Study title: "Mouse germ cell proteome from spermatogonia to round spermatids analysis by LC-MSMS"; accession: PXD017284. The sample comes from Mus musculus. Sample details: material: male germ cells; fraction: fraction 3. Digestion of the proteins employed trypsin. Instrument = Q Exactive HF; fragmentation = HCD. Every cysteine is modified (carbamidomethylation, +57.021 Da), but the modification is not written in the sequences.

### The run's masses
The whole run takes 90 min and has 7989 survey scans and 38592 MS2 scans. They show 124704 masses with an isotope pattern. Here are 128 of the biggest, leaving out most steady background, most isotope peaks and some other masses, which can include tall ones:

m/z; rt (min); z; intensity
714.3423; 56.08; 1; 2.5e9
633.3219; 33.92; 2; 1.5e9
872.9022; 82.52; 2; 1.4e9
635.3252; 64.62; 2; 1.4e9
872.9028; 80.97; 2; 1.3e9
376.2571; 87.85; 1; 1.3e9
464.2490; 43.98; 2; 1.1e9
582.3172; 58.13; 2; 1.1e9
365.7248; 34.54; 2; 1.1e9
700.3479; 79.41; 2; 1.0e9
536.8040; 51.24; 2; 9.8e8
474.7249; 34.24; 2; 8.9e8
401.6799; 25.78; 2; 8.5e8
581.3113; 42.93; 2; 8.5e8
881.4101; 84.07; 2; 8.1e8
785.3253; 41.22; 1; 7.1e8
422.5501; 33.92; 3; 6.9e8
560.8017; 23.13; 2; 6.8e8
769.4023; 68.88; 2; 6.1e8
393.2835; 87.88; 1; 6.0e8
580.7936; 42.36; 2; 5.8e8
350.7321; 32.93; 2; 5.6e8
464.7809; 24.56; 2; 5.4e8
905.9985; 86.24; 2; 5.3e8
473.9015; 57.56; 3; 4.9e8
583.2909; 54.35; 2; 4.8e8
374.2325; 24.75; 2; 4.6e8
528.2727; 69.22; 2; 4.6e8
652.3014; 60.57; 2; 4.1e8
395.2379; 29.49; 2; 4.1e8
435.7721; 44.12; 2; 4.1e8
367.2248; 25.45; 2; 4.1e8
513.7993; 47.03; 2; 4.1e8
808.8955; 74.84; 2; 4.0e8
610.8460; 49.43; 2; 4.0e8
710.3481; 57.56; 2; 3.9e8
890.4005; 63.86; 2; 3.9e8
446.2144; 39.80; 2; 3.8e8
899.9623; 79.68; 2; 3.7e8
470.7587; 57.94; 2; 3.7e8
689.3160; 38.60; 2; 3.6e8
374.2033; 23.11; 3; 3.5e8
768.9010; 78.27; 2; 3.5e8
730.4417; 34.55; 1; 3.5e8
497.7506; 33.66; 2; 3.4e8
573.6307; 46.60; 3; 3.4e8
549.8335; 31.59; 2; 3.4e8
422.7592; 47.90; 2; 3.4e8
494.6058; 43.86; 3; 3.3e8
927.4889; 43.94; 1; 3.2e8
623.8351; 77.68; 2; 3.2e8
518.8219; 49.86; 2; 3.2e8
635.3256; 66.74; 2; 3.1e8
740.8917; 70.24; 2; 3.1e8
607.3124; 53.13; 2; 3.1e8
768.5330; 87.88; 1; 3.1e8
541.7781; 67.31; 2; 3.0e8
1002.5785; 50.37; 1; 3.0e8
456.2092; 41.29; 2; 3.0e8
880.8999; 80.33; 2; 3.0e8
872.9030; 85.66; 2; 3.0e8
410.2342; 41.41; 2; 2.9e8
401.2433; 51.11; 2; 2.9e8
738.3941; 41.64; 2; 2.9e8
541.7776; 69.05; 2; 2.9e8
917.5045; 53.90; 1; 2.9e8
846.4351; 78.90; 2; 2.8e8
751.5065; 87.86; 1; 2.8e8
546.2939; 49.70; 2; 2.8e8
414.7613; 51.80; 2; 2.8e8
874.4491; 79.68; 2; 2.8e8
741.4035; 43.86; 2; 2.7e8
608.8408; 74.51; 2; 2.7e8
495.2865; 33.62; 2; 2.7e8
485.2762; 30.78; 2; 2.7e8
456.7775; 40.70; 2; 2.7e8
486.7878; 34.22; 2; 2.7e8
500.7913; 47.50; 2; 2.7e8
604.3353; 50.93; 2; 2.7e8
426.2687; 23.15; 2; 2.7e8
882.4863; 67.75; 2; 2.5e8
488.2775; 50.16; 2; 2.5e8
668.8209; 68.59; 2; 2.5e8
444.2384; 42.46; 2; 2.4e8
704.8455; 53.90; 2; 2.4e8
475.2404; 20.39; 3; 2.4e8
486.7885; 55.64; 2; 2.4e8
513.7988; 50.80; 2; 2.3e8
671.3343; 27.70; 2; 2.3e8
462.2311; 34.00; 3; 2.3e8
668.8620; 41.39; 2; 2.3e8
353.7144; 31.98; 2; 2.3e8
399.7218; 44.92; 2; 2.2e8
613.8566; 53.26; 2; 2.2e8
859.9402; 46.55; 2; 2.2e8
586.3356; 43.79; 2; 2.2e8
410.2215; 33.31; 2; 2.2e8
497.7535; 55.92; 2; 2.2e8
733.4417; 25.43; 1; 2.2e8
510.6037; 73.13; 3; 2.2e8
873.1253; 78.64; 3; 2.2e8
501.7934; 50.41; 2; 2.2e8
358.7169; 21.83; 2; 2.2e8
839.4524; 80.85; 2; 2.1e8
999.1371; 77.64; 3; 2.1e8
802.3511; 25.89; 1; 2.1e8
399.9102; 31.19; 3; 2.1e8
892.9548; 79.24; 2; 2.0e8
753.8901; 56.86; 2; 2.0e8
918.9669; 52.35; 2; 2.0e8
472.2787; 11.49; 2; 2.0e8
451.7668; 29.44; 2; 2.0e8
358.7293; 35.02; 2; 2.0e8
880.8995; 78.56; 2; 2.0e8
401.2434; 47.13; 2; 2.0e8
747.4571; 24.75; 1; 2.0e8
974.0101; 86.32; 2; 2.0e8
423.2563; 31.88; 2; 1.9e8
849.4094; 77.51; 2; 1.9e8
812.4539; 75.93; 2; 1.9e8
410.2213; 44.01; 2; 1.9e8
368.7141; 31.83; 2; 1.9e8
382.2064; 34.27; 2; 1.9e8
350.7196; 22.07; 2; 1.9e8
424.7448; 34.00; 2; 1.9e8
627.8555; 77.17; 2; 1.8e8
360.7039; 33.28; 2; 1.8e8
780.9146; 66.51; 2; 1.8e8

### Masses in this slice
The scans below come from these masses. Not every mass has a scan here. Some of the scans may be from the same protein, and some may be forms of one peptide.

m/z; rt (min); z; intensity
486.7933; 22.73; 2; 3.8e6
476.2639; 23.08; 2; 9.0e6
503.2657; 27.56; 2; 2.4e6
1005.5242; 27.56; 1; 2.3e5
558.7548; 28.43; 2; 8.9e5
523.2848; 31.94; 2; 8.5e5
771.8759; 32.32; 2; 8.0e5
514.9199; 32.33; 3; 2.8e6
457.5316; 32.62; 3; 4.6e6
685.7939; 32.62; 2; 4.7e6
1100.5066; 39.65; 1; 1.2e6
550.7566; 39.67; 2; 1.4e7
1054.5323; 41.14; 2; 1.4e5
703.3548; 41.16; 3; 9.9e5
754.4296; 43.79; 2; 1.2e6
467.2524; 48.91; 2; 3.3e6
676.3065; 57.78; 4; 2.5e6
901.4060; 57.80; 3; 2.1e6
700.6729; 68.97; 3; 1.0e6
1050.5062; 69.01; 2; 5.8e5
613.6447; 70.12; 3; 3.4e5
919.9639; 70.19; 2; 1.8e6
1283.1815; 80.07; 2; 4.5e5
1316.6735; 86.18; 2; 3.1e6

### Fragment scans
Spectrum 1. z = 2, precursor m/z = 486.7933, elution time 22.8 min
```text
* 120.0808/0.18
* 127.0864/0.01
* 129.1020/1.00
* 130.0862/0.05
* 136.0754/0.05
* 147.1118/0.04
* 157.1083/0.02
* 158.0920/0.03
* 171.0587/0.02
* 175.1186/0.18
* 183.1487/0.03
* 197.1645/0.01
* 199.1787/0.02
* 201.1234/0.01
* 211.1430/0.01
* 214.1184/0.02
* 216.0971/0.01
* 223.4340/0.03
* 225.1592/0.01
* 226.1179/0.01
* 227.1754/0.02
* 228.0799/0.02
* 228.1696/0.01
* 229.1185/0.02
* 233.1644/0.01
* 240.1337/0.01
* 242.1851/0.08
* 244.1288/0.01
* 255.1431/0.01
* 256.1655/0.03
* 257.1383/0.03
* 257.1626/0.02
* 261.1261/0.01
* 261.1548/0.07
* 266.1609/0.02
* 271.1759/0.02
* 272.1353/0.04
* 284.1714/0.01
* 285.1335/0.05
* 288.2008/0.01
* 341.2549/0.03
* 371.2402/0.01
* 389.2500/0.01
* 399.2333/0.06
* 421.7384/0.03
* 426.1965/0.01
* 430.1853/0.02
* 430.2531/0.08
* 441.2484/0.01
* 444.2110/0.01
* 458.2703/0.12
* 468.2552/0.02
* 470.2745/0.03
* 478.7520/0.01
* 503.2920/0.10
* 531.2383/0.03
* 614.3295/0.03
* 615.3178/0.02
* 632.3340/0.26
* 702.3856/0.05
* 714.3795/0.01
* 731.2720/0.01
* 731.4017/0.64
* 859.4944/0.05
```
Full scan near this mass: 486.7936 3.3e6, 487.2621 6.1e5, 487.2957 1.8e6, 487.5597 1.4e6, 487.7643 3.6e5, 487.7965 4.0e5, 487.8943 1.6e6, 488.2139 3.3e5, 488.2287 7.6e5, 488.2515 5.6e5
Interpreted peaks: y1 +R 175.1186, y2 +I 288.2008, y3 +T 389.2500, y4 +N 503.2920, y5 +E 632.3340, y6 +V 731.4017, y7 +K 859.4944, y7 2+ 430.2531, b2 +LK 242.1851, b3 +V 341.2549, y1-H2O 157.1083, y1-NH3 158.0920, y2-NH3 271.1759, y3-H2O 371.2402, y5-H2O 614.3295, y6-NH3 714.3795, y7-NH3 2+ 421.7384, b2-NH3 225.1592, int VE-CO 201.1234, int NT 216.0971, int KV 228.1696, int VE 229.1185, int VENT 444.2110
Best hit: LKVENTIR
P(correct): 0.99
From: RNA polymerase-associated protein LEO1 (Leo1, Q5XJE5)

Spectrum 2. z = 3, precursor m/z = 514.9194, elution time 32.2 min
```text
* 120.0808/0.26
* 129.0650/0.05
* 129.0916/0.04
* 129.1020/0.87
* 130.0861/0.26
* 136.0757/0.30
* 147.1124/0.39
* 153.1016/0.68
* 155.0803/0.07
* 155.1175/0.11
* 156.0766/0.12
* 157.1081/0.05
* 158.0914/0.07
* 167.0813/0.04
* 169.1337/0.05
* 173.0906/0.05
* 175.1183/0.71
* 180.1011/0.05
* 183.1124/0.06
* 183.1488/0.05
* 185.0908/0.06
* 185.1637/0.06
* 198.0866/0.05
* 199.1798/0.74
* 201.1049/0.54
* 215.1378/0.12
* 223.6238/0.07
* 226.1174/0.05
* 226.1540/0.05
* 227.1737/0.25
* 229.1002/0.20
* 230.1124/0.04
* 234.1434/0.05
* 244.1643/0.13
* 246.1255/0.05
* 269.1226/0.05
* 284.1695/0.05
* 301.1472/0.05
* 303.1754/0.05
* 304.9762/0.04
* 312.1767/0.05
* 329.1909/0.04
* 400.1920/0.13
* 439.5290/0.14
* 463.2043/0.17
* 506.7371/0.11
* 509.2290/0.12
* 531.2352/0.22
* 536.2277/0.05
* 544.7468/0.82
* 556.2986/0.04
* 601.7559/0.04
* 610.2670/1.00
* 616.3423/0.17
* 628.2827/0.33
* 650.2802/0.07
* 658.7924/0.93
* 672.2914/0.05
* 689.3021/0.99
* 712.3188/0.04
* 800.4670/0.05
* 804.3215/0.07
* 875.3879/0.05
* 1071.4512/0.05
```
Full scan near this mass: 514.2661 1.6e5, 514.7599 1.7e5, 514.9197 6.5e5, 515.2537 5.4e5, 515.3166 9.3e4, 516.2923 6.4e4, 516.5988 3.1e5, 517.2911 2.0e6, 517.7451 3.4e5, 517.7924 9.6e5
Interpreted peaks: y1 +R 175.1183, y2 +Q 303.1754, y3 +C 463.2043, y5 +PE 689.3021, y6 +D 804.3215, y8 2+ +GR 509.2290, y9 2+ +A 544.7468, y10 2+ +M 610.2670, y11 2+ +P 658.7924, y11 3+ 439.5290, b2 +IL 227.1737, y1-H2O 157.1081, y1-NH3 158.0914, y9-NH3 1071.4512, y9-NH3 2+ 536.2277, y10-NH3 2+ 601.7559, y11-NH3 2+ 650.2802, a2 199.1798, int AG 129.0650, int PM-CO 201.1049, int PM 229.1002, int AGRD 400.1920, int PMAGRD 628.2827
Best hit: ILPMAGRDPECQR
P(correct): 0.99
From: RNA polymerase-associated protein LEO1 (Leo1, Q5XJE5)

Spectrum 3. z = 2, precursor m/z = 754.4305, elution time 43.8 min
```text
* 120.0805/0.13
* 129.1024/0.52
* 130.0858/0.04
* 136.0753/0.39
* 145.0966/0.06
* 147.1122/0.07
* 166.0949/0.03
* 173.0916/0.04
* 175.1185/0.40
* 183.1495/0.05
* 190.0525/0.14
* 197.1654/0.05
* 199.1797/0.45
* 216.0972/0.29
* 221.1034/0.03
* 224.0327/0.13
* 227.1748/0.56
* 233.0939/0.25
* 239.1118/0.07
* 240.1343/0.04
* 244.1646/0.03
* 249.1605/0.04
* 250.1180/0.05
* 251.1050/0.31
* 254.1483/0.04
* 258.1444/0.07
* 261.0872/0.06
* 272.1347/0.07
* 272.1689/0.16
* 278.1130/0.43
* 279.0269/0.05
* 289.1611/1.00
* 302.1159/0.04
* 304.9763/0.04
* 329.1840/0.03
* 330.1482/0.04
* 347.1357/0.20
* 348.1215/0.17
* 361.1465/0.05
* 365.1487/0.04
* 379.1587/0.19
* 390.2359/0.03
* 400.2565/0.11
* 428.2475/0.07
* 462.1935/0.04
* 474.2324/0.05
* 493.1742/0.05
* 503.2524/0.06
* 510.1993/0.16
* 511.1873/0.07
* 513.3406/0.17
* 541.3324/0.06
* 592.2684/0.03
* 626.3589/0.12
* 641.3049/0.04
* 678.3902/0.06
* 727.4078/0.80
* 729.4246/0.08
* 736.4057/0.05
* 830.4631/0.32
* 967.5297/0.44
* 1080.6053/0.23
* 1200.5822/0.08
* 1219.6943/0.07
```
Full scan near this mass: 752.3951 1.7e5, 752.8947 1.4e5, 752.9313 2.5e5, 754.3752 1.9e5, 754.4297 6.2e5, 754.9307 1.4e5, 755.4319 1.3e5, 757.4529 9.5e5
Interpreted peaks: y1 +R 175.1185, y2 +N 289.1611, y4 +VD 503.2524, y6 +LI 729.4246, y7 +T 830.4631, y8 +H 967.5297, y9 +I 1080.6053, b2 +KE 258.1444, b4 +GI 428.2475, b5 +I 541.3324, b6 +H 678.3902, b11 1219.6943, y2-NH3 272.1347, b2-H2O 240.1343, a4 400.2565, a5 513.3406
Best hit: KEGIIHTLIVDNR
P(correct): 0.99
From: Fas apoptotic inhibitory molecule 1 (Faim, Q9WUD8)

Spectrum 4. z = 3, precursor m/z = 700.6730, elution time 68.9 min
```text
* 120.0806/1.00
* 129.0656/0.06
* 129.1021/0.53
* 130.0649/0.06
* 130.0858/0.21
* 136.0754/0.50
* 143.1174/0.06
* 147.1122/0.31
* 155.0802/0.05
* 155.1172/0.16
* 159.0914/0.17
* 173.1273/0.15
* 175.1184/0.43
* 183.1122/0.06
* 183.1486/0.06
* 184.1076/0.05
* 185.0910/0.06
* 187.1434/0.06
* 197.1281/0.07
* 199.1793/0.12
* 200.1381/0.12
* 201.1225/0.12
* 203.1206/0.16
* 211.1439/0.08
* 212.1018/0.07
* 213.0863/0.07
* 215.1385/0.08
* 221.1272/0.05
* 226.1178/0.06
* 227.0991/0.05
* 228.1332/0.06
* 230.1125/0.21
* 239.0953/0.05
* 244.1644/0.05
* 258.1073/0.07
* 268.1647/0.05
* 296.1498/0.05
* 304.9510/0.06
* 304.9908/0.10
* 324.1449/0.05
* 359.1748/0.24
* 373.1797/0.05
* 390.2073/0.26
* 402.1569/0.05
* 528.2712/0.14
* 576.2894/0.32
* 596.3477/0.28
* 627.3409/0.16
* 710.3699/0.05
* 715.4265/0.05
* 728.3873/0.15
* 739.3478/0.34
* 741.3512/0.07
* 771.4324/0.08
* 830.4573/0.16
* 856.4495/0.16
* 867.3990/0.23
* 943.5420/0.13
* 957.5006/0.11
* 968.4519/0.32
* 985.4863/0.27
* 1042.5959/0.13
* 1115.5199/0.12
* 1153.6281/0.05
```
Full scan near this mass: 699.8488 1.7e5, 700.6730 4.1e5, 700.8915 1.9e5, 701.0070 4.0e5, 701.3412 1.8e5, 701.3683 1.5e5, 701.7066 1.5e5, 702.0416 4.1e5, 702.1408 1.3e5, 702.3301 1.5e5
Interpreted peaks: y1 +R 175.1184, y3 +SQ 390.2073, y4 +W 576.2894, y5 +Y 739.3478, y6 +Q 867.3990, y7 +T 968.4519, y8 +F 1115.5199, b4 528.2712, b5 +V 627.3409, b6 +T 728.3873, b7 +Q 856.4495, b8 +E 985.4863, y3-NH3 373.1797, b6-H2O 710.3699, int VT-CO 173.1273, int VT-H2O 183.1122, int VT 201.1225, int TQ-H2O 212.1018, int TQ 230.1125, int QE 258.1073, imm(F) 120.0806, imm(Y) 136.0754, imm(W) 159.0914
Best hit: IREEVTQEFTQYWSQR
P(correct): 0.99
From: Kinesin-like protein KIF20B (Kif20b, Q80WE4)

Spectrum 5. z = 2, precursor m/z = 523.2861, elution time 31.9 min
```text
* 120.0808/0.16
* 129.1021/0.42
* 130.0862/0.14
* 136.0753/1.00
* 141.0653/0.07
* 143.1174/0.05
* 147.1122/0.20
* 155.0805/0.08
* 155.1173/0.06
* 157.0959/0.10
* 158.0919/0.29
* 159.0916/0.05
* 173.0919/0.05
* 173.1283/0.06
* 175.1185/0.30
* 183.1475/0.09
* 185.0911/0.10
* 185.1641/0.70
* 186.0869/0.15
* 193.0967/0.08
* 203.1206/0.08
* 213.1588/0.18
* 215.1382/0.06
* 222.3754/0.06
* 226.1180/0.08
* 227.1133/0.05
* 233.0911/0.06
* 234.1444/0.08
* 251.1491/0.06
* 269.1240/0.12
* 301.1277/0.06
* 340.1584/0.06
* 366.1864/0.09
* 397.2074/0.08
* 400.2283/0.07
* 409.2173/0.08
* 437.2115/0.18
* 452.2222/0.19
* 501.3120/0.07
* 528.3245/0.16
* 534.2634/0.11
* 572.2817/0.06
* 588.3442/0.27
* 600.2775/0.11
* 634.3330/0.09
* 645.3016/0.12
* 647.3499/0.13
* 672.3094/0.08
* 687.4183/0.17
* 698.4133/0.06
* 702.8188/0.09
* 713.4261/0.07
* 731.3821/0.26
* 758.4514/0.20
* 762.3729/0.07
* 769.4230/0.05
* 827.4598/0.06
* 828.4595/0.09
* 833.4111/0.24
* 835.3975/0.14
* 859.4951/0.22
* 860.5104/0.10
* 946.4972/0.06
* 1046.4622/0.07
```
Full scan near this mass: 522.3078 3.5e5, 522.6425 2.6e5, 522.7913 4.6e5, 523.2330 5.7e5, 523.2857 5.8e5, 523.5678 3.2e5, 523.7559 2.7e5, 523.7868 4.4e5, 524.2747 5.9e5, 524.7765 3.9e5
Interpreted peaks: y1 +K 147.1122, y2 +S 234.1444, y3 +Y 397.2074, y4 +H 534.2634, y5 +L 647.3499, y6 +D 762.3729, y7 +A 833.4111, y8 +L 946.4972, b2 +VL 213.1588, y1-H2O 129.1021, y1-NH3 130.0862, a2 185.1641, int ADLH 437.2115, imm(Y) 136.0753
Best hit: VLADLHYSK
P(correct): 0.99
From: Erythroid differentiation-related factor 1 (Edrf1, Q6GQV7)

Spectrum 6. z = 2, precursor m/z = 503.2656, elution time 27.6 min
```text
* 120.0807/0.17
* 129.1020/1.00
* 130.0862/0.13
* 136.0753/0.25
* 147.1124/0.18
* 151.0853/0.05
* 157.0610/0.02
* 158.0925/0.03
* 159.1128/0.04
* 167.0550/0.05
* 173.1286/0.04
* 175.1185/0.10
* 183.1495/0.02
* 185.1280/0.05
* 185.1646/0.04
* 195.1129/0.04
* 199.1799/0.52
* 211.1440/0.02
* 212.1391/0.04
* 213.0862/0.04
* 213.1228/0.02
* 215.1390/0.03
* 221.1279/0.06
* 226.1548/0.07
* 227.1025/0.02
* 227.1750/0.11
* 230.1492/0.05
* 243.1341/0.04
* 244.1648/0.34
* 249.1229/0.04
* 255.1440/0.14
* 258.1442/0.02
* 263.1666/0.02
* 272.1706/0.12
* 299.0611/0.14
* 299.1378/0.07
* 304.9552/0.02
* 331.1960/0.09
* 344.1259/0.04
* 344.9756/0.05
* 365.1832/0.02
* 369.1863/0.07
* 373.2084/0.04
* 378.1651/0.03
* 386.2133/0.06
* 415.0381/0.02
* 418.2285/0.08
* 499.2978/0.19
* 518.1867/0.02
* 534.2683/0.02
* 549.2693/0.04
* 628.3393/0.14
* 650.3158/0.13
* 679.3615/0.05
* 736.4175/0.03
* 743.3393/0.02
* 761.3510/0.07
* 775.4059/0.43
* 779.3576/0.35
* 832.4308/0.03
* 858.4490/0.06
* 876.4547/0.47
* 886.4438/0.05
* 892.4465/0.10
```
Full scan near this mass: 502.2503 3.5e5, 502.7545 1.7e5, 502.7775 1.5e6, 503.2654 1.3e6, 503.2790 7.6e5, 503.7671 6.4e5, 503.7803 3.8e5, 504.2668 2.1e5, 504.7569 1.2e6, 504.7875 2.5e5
Interpreted peaks: y1 +K 147.1124, y2 +P 244.1648, y3 +S 331.1960, y4 +S 418.2285, y5 +M 549.2693, y6 +T 650.3158, y7 +E 779.3576, y8 +I 892.4465, b2 +II 227.1750, y1-H2O 129.1020, y1-NH3 130.0862, y2-H2O 226.1548, y7-H2O 761.3510, a2 199.1799
Best hit: IIETMSSPK
P(correct): 0.99
From: Kinesin-like protein KIF20B (Kif20b, Q80WE4)
Further peaks fit a co-eluting peptide: KTFEINPR, 2+, precursor 502.78. Ions: y1 175.1185, b2 230.1492, y2 272.1706, y3 386.2133, y4 499.2978, y5 628.3393, y6 775.4059, y7 876.4547

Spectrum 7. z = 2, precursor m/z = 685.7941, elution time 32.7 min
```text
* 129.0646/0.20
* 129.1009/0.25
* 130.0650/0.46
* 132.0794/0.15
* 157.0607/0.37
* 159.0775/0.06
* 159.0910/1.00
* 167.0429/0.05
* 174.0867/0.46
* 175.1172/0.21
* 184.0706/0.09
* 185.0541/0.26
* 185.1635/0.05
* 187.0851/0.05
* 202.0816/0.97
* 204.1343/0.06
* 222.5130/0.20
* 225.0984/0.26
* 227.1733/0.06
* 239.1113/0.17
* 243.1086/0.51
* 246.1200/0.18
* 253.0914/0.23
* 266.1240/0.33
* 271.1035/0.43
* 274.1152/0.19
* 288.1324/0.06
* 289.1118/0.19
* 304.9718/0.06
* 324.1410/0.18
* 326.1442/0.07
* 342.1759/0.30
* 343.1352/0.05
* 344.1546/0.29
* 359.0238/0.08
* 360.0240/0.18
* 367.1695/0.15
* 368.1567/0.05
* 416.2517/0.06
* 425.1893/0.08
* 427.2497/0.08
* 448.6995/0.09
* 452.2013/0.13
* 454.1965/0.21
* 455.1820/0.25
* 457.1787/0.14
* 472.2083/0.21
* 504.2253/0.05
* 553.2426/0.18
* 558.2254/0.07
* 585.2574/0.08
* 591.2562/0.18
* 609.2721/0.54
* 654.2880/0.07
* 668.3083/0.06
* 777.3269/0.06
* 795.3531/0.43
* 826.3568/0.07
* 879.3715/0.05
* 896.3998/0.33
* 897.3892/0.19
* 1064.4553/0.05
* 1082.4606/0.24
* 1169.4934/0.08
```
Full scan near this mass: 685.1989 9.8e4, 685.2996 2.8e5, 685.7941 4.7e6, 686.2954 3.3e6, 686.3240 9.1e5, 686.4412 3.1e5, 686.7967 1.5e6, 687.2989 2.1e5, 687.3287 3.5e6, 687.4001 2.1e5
Interpreted peaks: y2 +HS 243.1086, y3 +T 344.1546, y4 +Q 472.2083, y5 +H 609.2721, y6 +W 795.3531, y7 +T 896.3998, y7 2+ 448.6995, y8 +W 1082.4606, y9 +S 1169.4934, y9 2+ 585.2574, b2 +NS 202.0816, b3 +S 289.1118, y2-H2O 225.0984, y3-H2O 326.1442, y4-H2O 454.1965, y4-NH3 455.1820, y5-H2O 591.2562, y7-NH3 879.3715, y8-H2O 1064.4553, b2-H2O 184.0706, b2-NH3 185.0541, b3-H2O 271.1035, b4-H2O 457.1787, b5-H2O 558.2254, a2 174.0867, int TH 239.1113, int HQ 266.1240, int SW 274.1152, int WT 288.1324, int HQT 367.1695, int TWH 425.1893, int WHQ 452.2013, int HQTH 504.2253, imm(W) 159.0910
Best hit: NSSWTWHQTHS
P(correct): 0.99
From: DMRT-like family C1c1 (Dmrtc1c2, Q9D410)

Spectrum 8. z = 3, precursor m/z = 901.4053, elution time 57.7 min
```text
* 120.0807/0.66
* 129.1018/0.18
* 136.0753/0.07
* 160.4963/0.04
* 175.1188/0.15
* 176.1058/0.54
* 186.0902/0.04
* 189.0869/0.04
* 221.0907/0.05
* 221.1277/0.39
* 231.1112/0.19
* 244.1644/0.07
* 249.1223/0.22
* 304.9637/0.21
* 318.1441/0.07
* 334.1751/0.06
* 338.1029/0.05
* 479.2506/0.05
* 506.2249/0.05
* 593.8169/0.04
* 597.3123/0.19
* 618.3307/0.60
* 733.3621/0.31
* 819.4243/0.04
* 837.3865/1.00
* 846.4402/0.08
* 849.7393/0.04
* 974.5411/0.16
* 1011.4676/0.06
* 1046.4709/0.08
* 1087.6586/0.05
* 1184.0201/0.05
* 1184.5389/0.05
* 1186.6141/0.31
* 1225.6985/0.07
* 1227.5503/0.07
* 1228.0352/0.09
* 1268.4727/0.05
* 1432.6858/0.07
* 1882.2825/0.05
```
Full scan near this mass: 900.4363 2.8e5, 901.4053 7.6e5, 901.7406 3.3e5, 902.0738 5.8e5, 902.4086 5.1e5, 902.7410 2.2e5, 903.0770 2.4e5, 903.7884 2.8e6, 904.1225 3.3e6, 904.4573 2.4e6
Interpreted peaks: y1 +R 175.1188, y5 618.3307, y6 +N[Deamidated] 733.3621, y7 +L 846.4402, y8 +K 974.5411, y10 +PD 1186.6141, y10 2+ 593.8169, y12 +MD 1432.6858, y18 2+ 1046.4709, y21 2+ +SST 1184.0201, y22 2+ +S 1227.5503, b2 +FT 249.1223, b2-H2O 231.1112, b3-H2O 318.1441, a2 221.1277, int TS 189.0869, imm(F) 120.0807, imm(Y) 136.0753
Best hit: FTSSSTASSYNHMDPDKLN[Deamidated]GLWSR
P(correct): 0.90
From: Torsin-1A-interacting protein 1 (Tor1aip1, Q921T2)

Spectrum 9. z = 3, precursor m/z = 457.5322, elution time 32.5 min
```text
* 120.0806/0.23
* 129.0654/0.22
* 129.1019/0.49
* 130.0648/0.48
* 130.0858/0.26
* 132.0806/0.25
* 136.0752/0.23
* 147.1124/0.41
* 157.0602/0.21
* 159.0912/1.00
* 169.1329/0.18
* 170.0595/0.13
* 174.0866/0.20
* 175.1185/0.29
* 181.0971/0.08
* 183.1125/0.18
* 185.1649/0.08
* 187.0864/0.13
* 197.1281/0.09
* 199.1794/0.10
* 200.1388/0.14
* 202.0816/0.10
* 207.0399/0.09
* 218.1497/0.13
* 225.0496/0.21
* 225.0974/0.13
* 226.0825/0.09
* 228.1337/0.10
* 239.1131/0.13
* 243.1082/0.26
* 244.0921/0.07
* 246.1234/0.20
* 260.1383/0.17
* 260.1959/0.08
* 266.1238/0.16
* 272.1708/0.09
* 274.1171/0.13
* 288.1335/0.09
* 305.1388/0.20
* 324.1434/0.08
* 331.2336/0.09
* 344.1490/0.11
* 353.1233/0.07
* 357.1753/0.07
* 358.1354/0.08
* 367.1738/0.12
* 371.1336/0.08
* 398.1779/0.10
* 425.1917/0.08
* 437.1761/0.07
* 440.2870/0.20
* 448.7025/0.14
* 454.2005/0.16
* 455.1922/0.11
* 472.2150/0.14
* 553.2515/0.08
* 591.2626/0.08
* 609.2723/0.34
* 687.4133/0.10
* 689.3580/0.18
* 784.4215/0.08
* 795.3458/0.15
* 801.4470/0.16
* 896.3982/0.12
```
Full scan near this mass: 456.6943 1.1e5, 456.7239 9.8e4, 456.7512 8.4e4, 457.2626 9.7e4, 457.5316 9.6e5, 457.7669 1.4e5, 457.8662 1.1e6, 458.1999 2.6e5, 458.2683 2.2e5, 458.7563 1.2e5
Same neutral mass as scan 7, in a different charge state and at about the same time. Shared peaks include that scan's b2, y2, y4, y5, y6, y7 and y7 2+.
Interpreted peaks: y2 +HS 243.1082, y4 +QT 472.2150, y5 +H 609.2723, y5 2+ 305.1388, y6 +W 795.3458, y6 2+ 398.1779, y7 +T 896.3982, y7 2+ 448.7025, b2 +NS 202.0816, y2-H2O 225.0974, y4-H2O 454.2005, y4-NH3 455.1922, y5-H2O 591.2626, a2 174.0866, int HQT 367.1738, int TWH 425.1917, int TWHQ 553.2515, imm(W) 159.0912
Best hit: NSSWTWHQTHS
P(correct): 0.99
From: DMRT-like family C1c1 (Dmrtc1c2, Q9D410)

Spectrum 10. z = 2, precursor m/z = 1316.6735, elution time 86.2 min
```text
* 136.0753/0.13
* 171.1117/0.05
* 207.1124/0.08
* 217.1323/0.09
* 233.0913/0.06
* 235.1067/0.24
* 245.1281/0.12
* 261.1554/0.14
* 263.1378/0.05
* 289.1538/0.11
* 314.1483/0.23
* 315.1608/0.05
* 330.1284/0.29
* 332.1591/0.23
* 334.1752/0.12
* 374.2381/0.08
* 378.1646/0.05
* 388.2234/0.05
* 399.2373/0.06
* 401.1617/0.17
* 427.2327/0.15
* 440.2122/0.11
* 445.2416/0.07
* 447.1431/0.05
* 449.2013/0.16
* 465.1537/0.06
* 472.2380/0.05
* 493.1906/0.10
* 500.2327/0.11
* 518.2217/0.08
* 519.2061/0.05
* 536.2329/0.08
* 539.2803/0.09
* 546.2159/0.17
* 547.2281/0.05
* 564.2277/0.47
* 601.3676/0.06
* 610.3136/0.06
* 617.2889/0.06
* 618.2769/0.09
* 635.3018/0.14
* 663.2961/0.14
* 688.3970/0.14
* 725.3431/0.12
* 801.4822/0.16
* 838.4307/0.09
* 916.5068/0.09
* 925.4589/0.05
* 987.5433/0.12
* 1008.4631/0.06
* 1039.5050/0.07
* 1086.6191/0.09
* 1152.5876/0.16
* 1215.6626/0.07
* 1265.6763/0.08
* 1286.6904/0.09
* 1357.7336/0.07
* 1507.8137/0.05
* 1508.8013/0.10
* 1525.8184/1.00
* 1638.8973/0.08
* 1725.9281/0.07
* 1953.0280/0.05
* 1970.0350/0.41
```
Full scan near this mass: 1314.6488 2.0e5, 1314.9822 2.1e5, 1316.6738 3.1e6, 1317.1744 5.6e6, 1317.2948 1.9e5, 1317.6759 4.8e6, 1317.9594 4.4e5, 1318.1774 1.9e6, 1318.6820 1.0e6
Interpreted peaks: y2 +NK 261.1554, y3 +I 374.2381, y5 +NI 601.3676, y6 +S 688.3970, y7 +L 801.4822, y8 +D 916.5068, y9 +A 987.5433, y10 +V 1086.6191, y11 +E 1215.6626, y12 +A 1286.6904, y13 +A 1357.7336, y15 +PA 1525.8184, y16 +I 1638.8973, y17 +S 1725.9281, b2 +YA 235.1067, b3 +V 334.1752, b4 +D 449.2013, b5 +D 564.2277, b6 +V 663.2961, y15-H2O 1507.8137, y15-NH3 1508.8013, y19-NH3 1953.0280, b5-H2O 546.2159, a2 207.1124, a5 536.2329, a6 635.3018, int AV 171.1117, int PF-CO 217.1323, int PF 245.1281, int PFS-H2O 314.1483, int VDD 330.1284, int PFS 332.1591, int PAAAE 440.2122, int PFSI 445.2416, int PAAAEV 539.2803, imm(Y) 136.0753
Best hit: YAVDDVPFSIPAAAEVADLSNIINK
P(correct): 0.99
From: Ribosome biogenesis protein WDR12 (Wdr12, Q9JJA4)

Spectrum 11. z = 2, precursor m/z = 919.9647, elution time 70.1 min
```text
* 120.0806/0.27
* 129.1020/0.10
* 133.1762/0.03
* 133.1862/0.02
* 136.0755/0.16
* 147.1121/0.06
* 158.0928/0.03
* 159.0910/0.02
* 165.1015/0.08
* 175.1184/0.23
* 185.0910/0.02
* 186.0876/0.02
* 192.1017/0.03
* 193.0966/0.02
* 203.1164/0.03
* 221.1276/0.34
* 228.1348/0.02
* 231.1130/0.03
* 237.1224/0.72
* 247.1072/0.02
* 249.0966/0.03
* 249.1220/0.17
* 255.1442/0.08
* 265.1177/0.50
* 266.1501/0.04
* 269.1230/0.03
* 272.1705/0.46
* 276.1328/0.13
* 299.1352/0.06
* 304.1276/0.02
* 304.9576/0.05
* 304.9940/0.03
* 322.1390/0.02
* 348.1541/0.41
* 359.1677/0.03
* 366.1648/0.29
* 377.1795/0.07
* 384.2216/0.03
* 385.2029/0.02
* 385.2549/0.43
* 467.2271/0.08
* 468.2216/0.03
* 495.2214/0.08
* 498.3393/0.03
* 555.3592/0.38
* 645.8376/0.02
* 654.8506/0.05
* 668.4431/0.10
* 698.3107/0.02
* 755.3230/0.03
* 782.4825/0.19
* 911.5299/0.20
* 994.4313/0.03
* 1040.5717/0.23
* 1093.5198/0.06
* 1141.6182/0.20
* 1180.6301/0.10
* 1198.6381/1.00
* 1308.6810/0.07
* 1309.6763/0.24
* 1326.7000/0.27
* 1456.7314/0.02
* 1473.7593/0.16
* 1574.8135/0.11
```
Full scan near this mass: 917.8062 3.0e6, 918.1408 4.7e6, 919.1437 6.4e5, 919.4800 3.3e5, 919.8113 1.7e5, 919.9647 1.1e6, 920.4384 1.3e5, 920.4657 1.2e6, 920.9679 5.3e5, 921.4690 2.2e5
Interpreted peaks: y1 +R 175.1184, y2 +P 272.1705, y3 +L 385.2549, y4 +I 498.3393, y5 +G 555.3592, y6 +I 668.4431, y7 +N 782.4825, y8 +E 911.5299, y9 +E 1040.5717, y10 +T 1141.6182, y11 +G 1198.6381, y12 +Q 1326.7000, y13 +F 1473.7593, y14 +T 1574.8135, b2 +TY 265.1177, b3 +T 366.1648, b6 +FQG 698.3107, y1-NH3 158.0928, y2-NH3 255.1442, y11-H2O 1180.6301, y12-H2O 1308.6810, y12-NH3 1309.6763, y12-H2O 2+ 654.8506, y13-NH3 1456.7314, b2-H2O 247.1072, b3-H2O 348.1541, b4-H2O 495.2214, a2 237.1224, int QG 186.0876, int TF-CO 221.1276, int NI 228.1348, int TF-H2O 231.1130, int TF 249.1220, int FQ 276.1328, int TFQ-H2O 359.1677, int TFQ 377.1795, imm(F) 120.0806, imm(Y) 136.0755
Best hit: TYTFQGTEENIGILPR
P(correct): 0.99
From: Kinesin-like protein KIF20B (Kif20b, Q80WE4)

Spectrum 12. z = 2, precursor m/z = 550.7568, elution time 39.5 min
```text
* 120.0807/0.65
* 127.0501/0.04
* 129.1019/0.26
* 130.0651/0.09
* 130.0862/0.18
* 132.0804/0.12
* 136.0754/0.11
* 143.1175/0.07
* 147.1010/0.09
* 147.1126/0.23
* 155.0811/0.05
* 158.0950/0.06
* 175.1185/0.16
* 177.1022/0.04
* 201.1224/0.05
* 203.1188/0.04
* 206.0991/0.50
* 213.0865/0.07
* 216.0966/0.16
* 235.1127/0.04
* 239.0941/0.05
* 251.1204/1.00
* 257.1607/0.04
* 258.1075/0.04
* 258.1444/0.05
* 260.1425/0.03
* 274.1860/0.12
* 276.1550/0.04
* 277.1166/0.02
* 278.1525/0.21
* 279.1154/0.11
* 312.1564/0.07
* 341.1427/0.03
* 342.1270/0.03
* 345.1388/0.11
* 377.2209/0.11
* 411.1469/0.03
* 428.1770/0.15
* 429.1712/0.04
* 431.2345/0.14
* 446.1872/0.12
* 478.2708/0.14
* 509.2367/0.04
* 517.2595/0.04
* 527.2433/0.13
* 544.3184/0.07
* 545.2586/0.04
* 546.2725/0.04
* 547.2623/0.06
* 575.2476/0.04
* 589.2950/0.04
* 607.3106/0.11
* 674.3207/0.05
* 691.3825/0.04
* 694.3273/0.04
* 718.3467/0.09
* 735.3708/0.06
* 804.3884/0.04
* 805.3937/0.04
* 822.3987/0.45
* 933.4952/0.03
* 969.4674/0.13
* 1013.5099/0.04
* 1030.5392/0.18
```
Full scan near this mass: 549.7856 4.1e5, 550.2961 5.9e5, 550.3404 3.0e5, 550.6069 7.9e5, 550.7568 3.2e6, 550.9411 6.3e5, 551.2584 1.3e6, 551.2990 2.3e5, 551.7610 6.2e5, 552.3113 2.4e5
Interpreted peaks: y1 +K 147.1126, y2 +M 278.1525, y3 +V 377.2209, y4 +T 478.2708, y5 +E 607.3106, y6 +Q 735.3708, y7 +S 822.3987, y8 +F 969.4674, b2 +MF 279.1154, y1-H2O 129.1019, y1-NH3 130.0862, y2-H2O 260.1425, y5-H2O 589.2950, y6-NH3 718.3467, y7-H2O 804.3884, a2 251.1204, int TV 201.1224, int SQ 216.0966, int QE 258.1075, int SQE 345.1388, int SQET 446.1872, imm(F) 120.0807
Best hit: MFSQETVMK
P(correct): 0.99
From: Adipocyte plasma membrane-associated protein (Apmap, Q9D7N9)

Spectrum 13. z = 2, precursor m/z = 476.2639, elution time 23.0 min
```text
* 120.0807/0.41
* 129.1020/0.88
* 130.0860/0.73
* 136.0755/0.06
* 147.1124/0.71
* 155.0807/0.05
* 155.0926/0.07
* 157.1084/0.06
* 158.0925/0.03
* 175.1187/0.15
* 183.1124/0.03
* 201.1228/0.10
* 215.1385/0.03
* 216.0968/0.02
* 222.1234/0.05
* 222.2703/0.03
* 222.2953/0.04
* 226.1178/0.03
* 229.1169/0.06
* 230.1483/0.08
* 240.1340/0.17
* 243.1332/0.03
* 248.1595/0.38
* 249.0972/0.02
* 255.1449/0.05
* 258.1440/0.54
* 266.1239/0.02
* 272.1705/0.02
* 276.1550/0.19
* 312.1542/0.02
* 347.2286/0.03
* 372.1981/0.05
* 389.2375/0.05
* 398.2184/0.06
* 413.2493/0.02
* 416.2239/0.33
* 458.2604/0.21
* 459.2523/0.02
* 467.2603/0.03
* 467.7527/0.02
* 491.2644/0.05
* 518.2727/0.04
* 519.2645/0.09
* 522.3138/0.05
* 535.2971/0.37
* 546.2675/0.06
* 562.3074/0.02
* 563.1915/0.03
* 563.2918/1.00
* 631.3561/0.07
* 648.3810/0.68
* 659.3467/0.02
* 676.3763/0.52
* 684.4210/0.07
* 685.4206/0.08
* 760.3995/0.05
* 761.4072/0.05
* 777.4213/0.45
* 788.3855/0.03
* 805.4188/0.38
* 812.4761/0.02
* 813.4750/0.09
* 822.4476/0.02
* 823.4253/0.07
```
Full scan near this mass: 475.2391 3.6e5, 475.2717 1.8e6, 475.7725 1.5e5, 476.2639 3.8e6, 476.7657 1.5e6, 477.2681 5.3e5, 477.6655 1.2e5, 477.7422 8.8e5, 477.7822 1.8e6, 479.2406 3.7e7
Interpreted peaks: y1 +K 147.1124, y2 +E 276.1550, y3 +L 389.2375, y7 2+ 398.2184, b4 416.2239, b5 +F 563.2918, b6 +L 676.3763, b7 +E 805.4188, y1-H2O 129.1020, y1-NH3 130.0860, y2-H2O 258.1440, b5-NH3 546.2675, b6-NH3 659.3467, b7-NH3 788.3855, a5 535.2971, a6 648.3810, a7 777.4213, parent-H2O 2+ 467.2603, parent-NH3 2+ 467.7527, int LE-CO 215.1385, int LE 243.1332, imm(F) 120.0807
Best hit: RGTTFLEK
P(correct): 0.99
From: Torsin-1A-interacting protein 1 (Tor1aip1, Q921T2)

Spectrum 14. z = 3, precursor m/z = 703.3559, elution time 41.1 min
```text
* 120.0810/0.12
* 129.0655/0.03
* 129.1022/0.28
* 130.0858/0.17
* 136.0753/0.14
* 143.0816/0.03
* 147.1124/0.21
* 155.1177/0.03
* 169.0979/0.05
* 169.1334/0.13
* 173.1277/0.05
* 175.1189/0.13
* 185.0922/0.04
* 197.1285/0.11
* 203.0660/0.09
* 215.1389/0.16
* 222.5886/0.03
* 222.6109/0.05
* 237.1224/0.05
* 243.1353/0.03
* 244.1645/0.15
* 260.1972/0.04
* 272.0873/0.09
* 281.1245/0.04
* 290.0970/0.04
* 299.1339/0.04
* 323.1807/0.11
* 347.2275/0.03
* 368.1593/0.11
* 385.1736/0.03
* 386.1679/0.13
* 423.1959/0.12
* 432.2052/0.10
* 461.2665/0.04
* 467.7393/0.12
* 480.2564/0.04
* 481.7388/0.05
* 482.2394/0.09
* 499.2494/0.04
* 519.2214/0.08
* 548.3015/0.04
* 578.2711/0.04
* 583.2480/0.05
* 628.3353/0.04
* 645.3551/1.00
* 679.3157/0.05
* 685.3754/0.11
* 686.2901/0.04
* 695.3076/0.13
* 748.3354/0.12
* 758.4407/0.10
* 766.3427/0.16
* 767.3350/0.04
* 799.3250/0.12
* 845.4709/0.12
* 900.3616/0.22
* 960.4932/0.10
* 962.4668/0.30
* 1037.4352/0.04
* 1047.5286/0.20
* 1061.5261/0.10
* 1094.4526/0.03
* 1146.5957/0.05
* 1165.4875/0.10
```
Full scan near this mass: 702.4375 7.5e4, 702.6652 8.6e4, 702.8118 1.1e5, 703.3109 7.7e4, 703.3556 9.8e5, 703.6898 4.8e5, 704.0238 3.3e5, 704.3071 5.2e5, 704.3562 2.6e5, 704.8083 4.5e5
Interpreted peaks: y1 +K 147.1124, y2 +L 260.1972, y3 +S 347.2275, y4 +N 461.2665, y5 +S 548.3015, y6 +P 645.3551, y6 2+ 323.1807, y7 +L 758.4407, y8 +S 845.4709, y9 +D 960.4932, y10 +S 1047.5286, y11 +V 1146.5957, b2 +AG 129.0655, b6 578.2711, b7 +T 679.3157, b8 +S 766.3427, b9 2+ +P 432.2052, b10 +V 962.4668, b10 2+ 481.7388, b11 +V 1061.5261, y1-H2O 129.1022, y1-NH3 130.0858, y6-NH3 628.3353, b5-H2O 423.1959, b6-NH3 2+ 281.1245, b8-H2O 748.3354, int PV-CO 169.1334, int PS 185.0922, int PV 197.1285, int SD 203.0660, int SDS-H2O 272.0873, int SDS 290.0970, int PSN 299.1339, int PSNS 386.1679, int PSNSL 499.2494
Best hit: AGPSQHTSPVVSDSLPSNSLK
P(correct): 0.99
From: Dual specificity mitogen-activated protein kinase kinase 5 (Map2k5, Q9WVS7)

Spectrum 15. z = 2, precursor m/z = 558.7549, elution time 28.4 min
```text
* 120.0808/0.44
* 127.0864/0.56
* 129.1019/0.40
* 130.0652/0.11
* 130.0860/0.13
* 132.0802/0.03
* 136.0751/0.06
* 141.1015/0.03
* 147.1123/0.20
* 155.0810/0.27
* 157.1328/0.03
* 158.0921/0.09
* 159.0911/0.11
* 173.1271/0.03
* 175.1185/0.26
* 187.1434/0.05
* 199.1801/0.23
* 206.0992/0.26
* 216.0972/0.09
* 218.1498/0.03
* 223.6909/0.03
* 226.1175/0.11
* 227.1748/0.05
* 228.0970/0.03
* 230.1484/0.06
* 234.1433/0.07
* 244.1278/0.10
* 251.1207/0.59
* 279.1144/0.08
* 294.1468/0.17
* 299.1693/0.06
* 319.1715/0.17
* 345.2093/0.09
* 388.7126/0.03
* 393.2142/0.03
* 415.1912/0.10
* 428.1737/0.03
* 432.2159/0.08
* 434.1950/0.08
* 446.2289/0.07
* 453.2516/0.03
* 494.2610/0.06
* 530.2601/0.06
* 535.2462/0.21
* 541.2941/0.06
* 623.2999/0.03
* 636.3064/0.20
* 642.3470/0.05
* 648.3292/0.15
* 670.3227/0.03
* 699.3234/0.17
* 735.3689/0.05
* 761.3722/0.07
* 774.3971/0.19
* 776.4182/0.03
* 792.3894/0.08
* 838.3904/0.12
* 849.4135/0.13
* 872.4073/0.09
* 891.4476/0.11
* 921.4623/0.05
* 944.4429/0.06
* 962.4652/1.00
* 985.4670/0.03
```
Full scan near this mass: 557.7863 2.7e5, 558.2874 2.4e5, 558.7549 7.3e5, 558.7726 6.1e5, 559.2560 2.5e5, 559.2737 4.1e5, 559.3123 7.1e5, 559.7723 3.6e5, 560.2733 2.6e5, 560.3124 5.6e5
Relative to scan 12, this peptide measures about 16.00 Da heavier. Recurring here: that scan's b2 and y1. Shifted by that mass: scan 12's y2 to 294.1468, y3 to 393.2142, y4 to 494.2610, y5 to 623.2999, y7 to 838.3904.
Interpreted peaks: y1 +K 147.1123, y2 +M[Oxidation] 294.1468, y3 +V 393.2142, y4 +T 494.2610, y5 +E 623.2999, y7 +SQ 838.3904, y8 +F 985.4670, b2 +MF 279.1144, y1-H2O 129.1019, y1-NH3 130.0860, y2-CH4SO 230.1484, y7-CH4SO 774.3971, y8-CH4SO 921.4623, a2 251.1207, imm(F) 120.0808
Best hit: MFSQETVM[Oxidation]K
P(correct): 0.99
From: Adipocyte plasma membrane-associated protein (Apmap, Q9D7N9)

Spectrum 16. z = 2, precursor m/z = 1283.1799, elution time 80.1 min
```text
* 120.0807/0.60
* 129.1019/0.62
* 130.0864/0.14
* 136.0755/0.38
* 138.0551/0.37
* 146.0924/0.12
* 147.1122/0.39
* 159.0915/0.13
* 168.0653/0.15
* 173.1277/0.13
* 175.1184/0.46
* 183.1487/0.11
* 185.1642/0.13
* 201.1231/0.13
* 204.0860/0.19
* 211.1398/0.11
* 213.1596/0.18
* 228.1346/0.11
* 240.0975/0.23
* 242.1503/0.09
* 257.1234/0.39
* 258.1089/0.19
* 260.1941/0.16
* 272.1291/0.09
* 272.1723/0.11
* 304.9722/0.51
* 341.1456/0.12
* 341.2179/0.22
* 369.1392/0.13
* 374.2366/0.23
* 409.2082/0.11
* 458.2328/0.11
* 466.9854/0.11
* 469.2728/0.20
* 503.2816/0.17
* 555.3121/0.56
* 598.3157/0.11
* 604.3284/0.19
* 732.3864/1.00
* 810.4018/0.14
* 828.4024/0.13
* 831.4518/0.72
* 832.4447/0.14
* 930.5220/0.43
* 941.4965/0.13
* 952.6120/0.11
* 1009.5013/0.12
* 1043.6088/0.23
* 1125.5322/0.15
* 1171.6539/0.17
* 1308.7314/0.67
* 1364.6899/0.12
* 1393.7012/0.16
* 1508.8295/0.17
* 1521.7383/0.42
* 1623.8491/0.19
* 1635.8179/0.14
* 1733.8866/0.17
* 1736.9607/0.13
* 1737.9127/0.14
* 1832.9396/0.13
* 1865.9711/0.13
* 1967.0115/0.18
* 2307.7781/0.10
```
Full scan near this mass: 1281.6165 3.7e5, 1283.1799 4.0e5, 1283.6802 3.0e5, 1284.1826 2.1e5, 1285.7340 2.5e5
Interpreted peaks: y1 +K 147.1122, y2 +I 260.1941, y3 +N 374.2366, y4 +E 503.2816, y5 +T 604.3284, y7 +GA 732.3864, y8 +V 831.4518, y9 +V 930.5220, y10 +L 1043.6088, y11 +Q 1171.6539, y12 +H 1308.7314, y14 +SI 1508.8295, y15 +D 1623.8491, y16 +I 1736.9607, y17 +E 1865.9711, y18 +T 1967.0115, b2 +VL 213.1596, b3 +Q 341.2179, b4 +Q 469.2728, b5 +E 598.3157, b7 +TE 828.4024, b8 +I 941.4965, b12 1393.7012, b13 +Q 1521.7383, b15 +LV 1733.8866, b16 +V 1832.9396, y1-H2O 129.1019, y1-NH3 130.0864, b7-H2O 810.4018, b10-H2O 1125.5322, a2 185.1642, int SI-CO 173.1277, int SI 201.1231, int NI 228.1346, int QE-H2O 240.0975, int LQ 242.1503, int QQ 257.1234, int QE 258.1089
Best hit: VLQQETEIDSIHQLVVGATENIK selected as M+1
P(correct): 0.99
From: Syntaxin-18 (Stx18, Q8VDS8)

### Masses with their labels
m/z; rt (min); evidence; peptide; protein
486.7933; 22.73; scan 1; LKVENTIR; Leo1
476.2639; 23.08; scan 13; RGTTFLEK; Tor1aip1
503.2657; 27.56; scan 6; IIETMSSPK; Kif20b
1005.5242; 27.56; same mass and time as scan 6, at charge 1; IIETMSSPK; Kif20b
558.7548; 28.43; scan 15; MFSQETVM[Oxidation]K; Apmap
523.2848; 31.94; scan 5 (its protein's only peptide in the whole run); VLADLHYSK; Edrf1 (rests on one peptide)
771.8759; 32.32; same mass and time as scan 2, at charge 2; ILPMAGRDPECQR; Leo1
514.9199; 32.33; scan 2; ILPMAGRDPECQR; Leo1
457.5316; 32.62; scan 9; NSSWTWHQTHS; Dmrtc1c2
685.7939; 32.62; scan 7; NSSWTWHQTHS; Dmrtc1c2
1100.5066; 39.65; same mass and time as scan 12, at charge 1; MFSQETVMK; Apmap
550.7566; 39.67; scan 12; MFSQETVMK; Apmap
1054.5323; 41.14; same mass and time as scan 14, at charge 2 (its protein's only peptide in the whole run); AGPSQHTSPVVSDSLPSNSLK; Map2k5 (rests on one peptide)
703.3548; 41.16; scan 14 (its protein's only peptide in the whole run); AGPSQHTSPVVSDSLPSNSLK; Map2k5 (rests on one peptide)
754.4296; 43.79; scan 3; KEGIIHTLIVDNR; Faim
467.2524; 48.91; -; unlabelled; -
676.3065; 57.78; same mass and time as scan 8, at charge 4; FTSSSTASSYNHMDPDKLN[Deamidated]GLWSR; Tor1aip1
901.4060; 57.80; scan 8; FTSSSTASSYNHMDPDKLN[Deamidated]GLWSR; Tor1aip1
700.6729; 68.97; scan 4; IREEVTQEFTQYWSQR; Kif20b
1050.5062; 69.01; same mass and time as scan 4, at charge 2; IREEVTQEFTQYWSQR; Kif20b
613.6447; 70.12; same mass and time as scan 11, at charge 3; TYTFQGTEENIGILPR; Kif20b
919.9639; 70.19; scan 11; TYTFQGTEENIGILPR; Kif20b
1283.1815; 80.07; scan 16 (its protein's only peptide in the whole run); VLQQETEIDSIHQLVVGATENIK selected as M+1; Stx18 (rests on one peptide)
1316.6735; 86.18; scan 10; YAVDDVPFSIPAAAEVADLSNIINK; Wdr12

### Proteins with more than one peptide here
- Scans 1 and 2: 2 peptides of RNA polymerase-associated protein LEO1 (Leo1, Q5XJE5). These scans cover residues 415-422 and 521-533 of its 667 residues.
- Scans 4, 6 and 11: 3 peptides of Kinesin-like protein KIF20B (Kif20b, Q80WE4). These scans cover residues 159-174, 599-614 and 1705-1713 of its 1774 residues.
- Scans 8 and 13: 2 peptides of Torsin-1A-interacting protein 1 (Tor1aip1, Q921T2). These scans cover residues 401-408 and 552-575 of its 595 residues.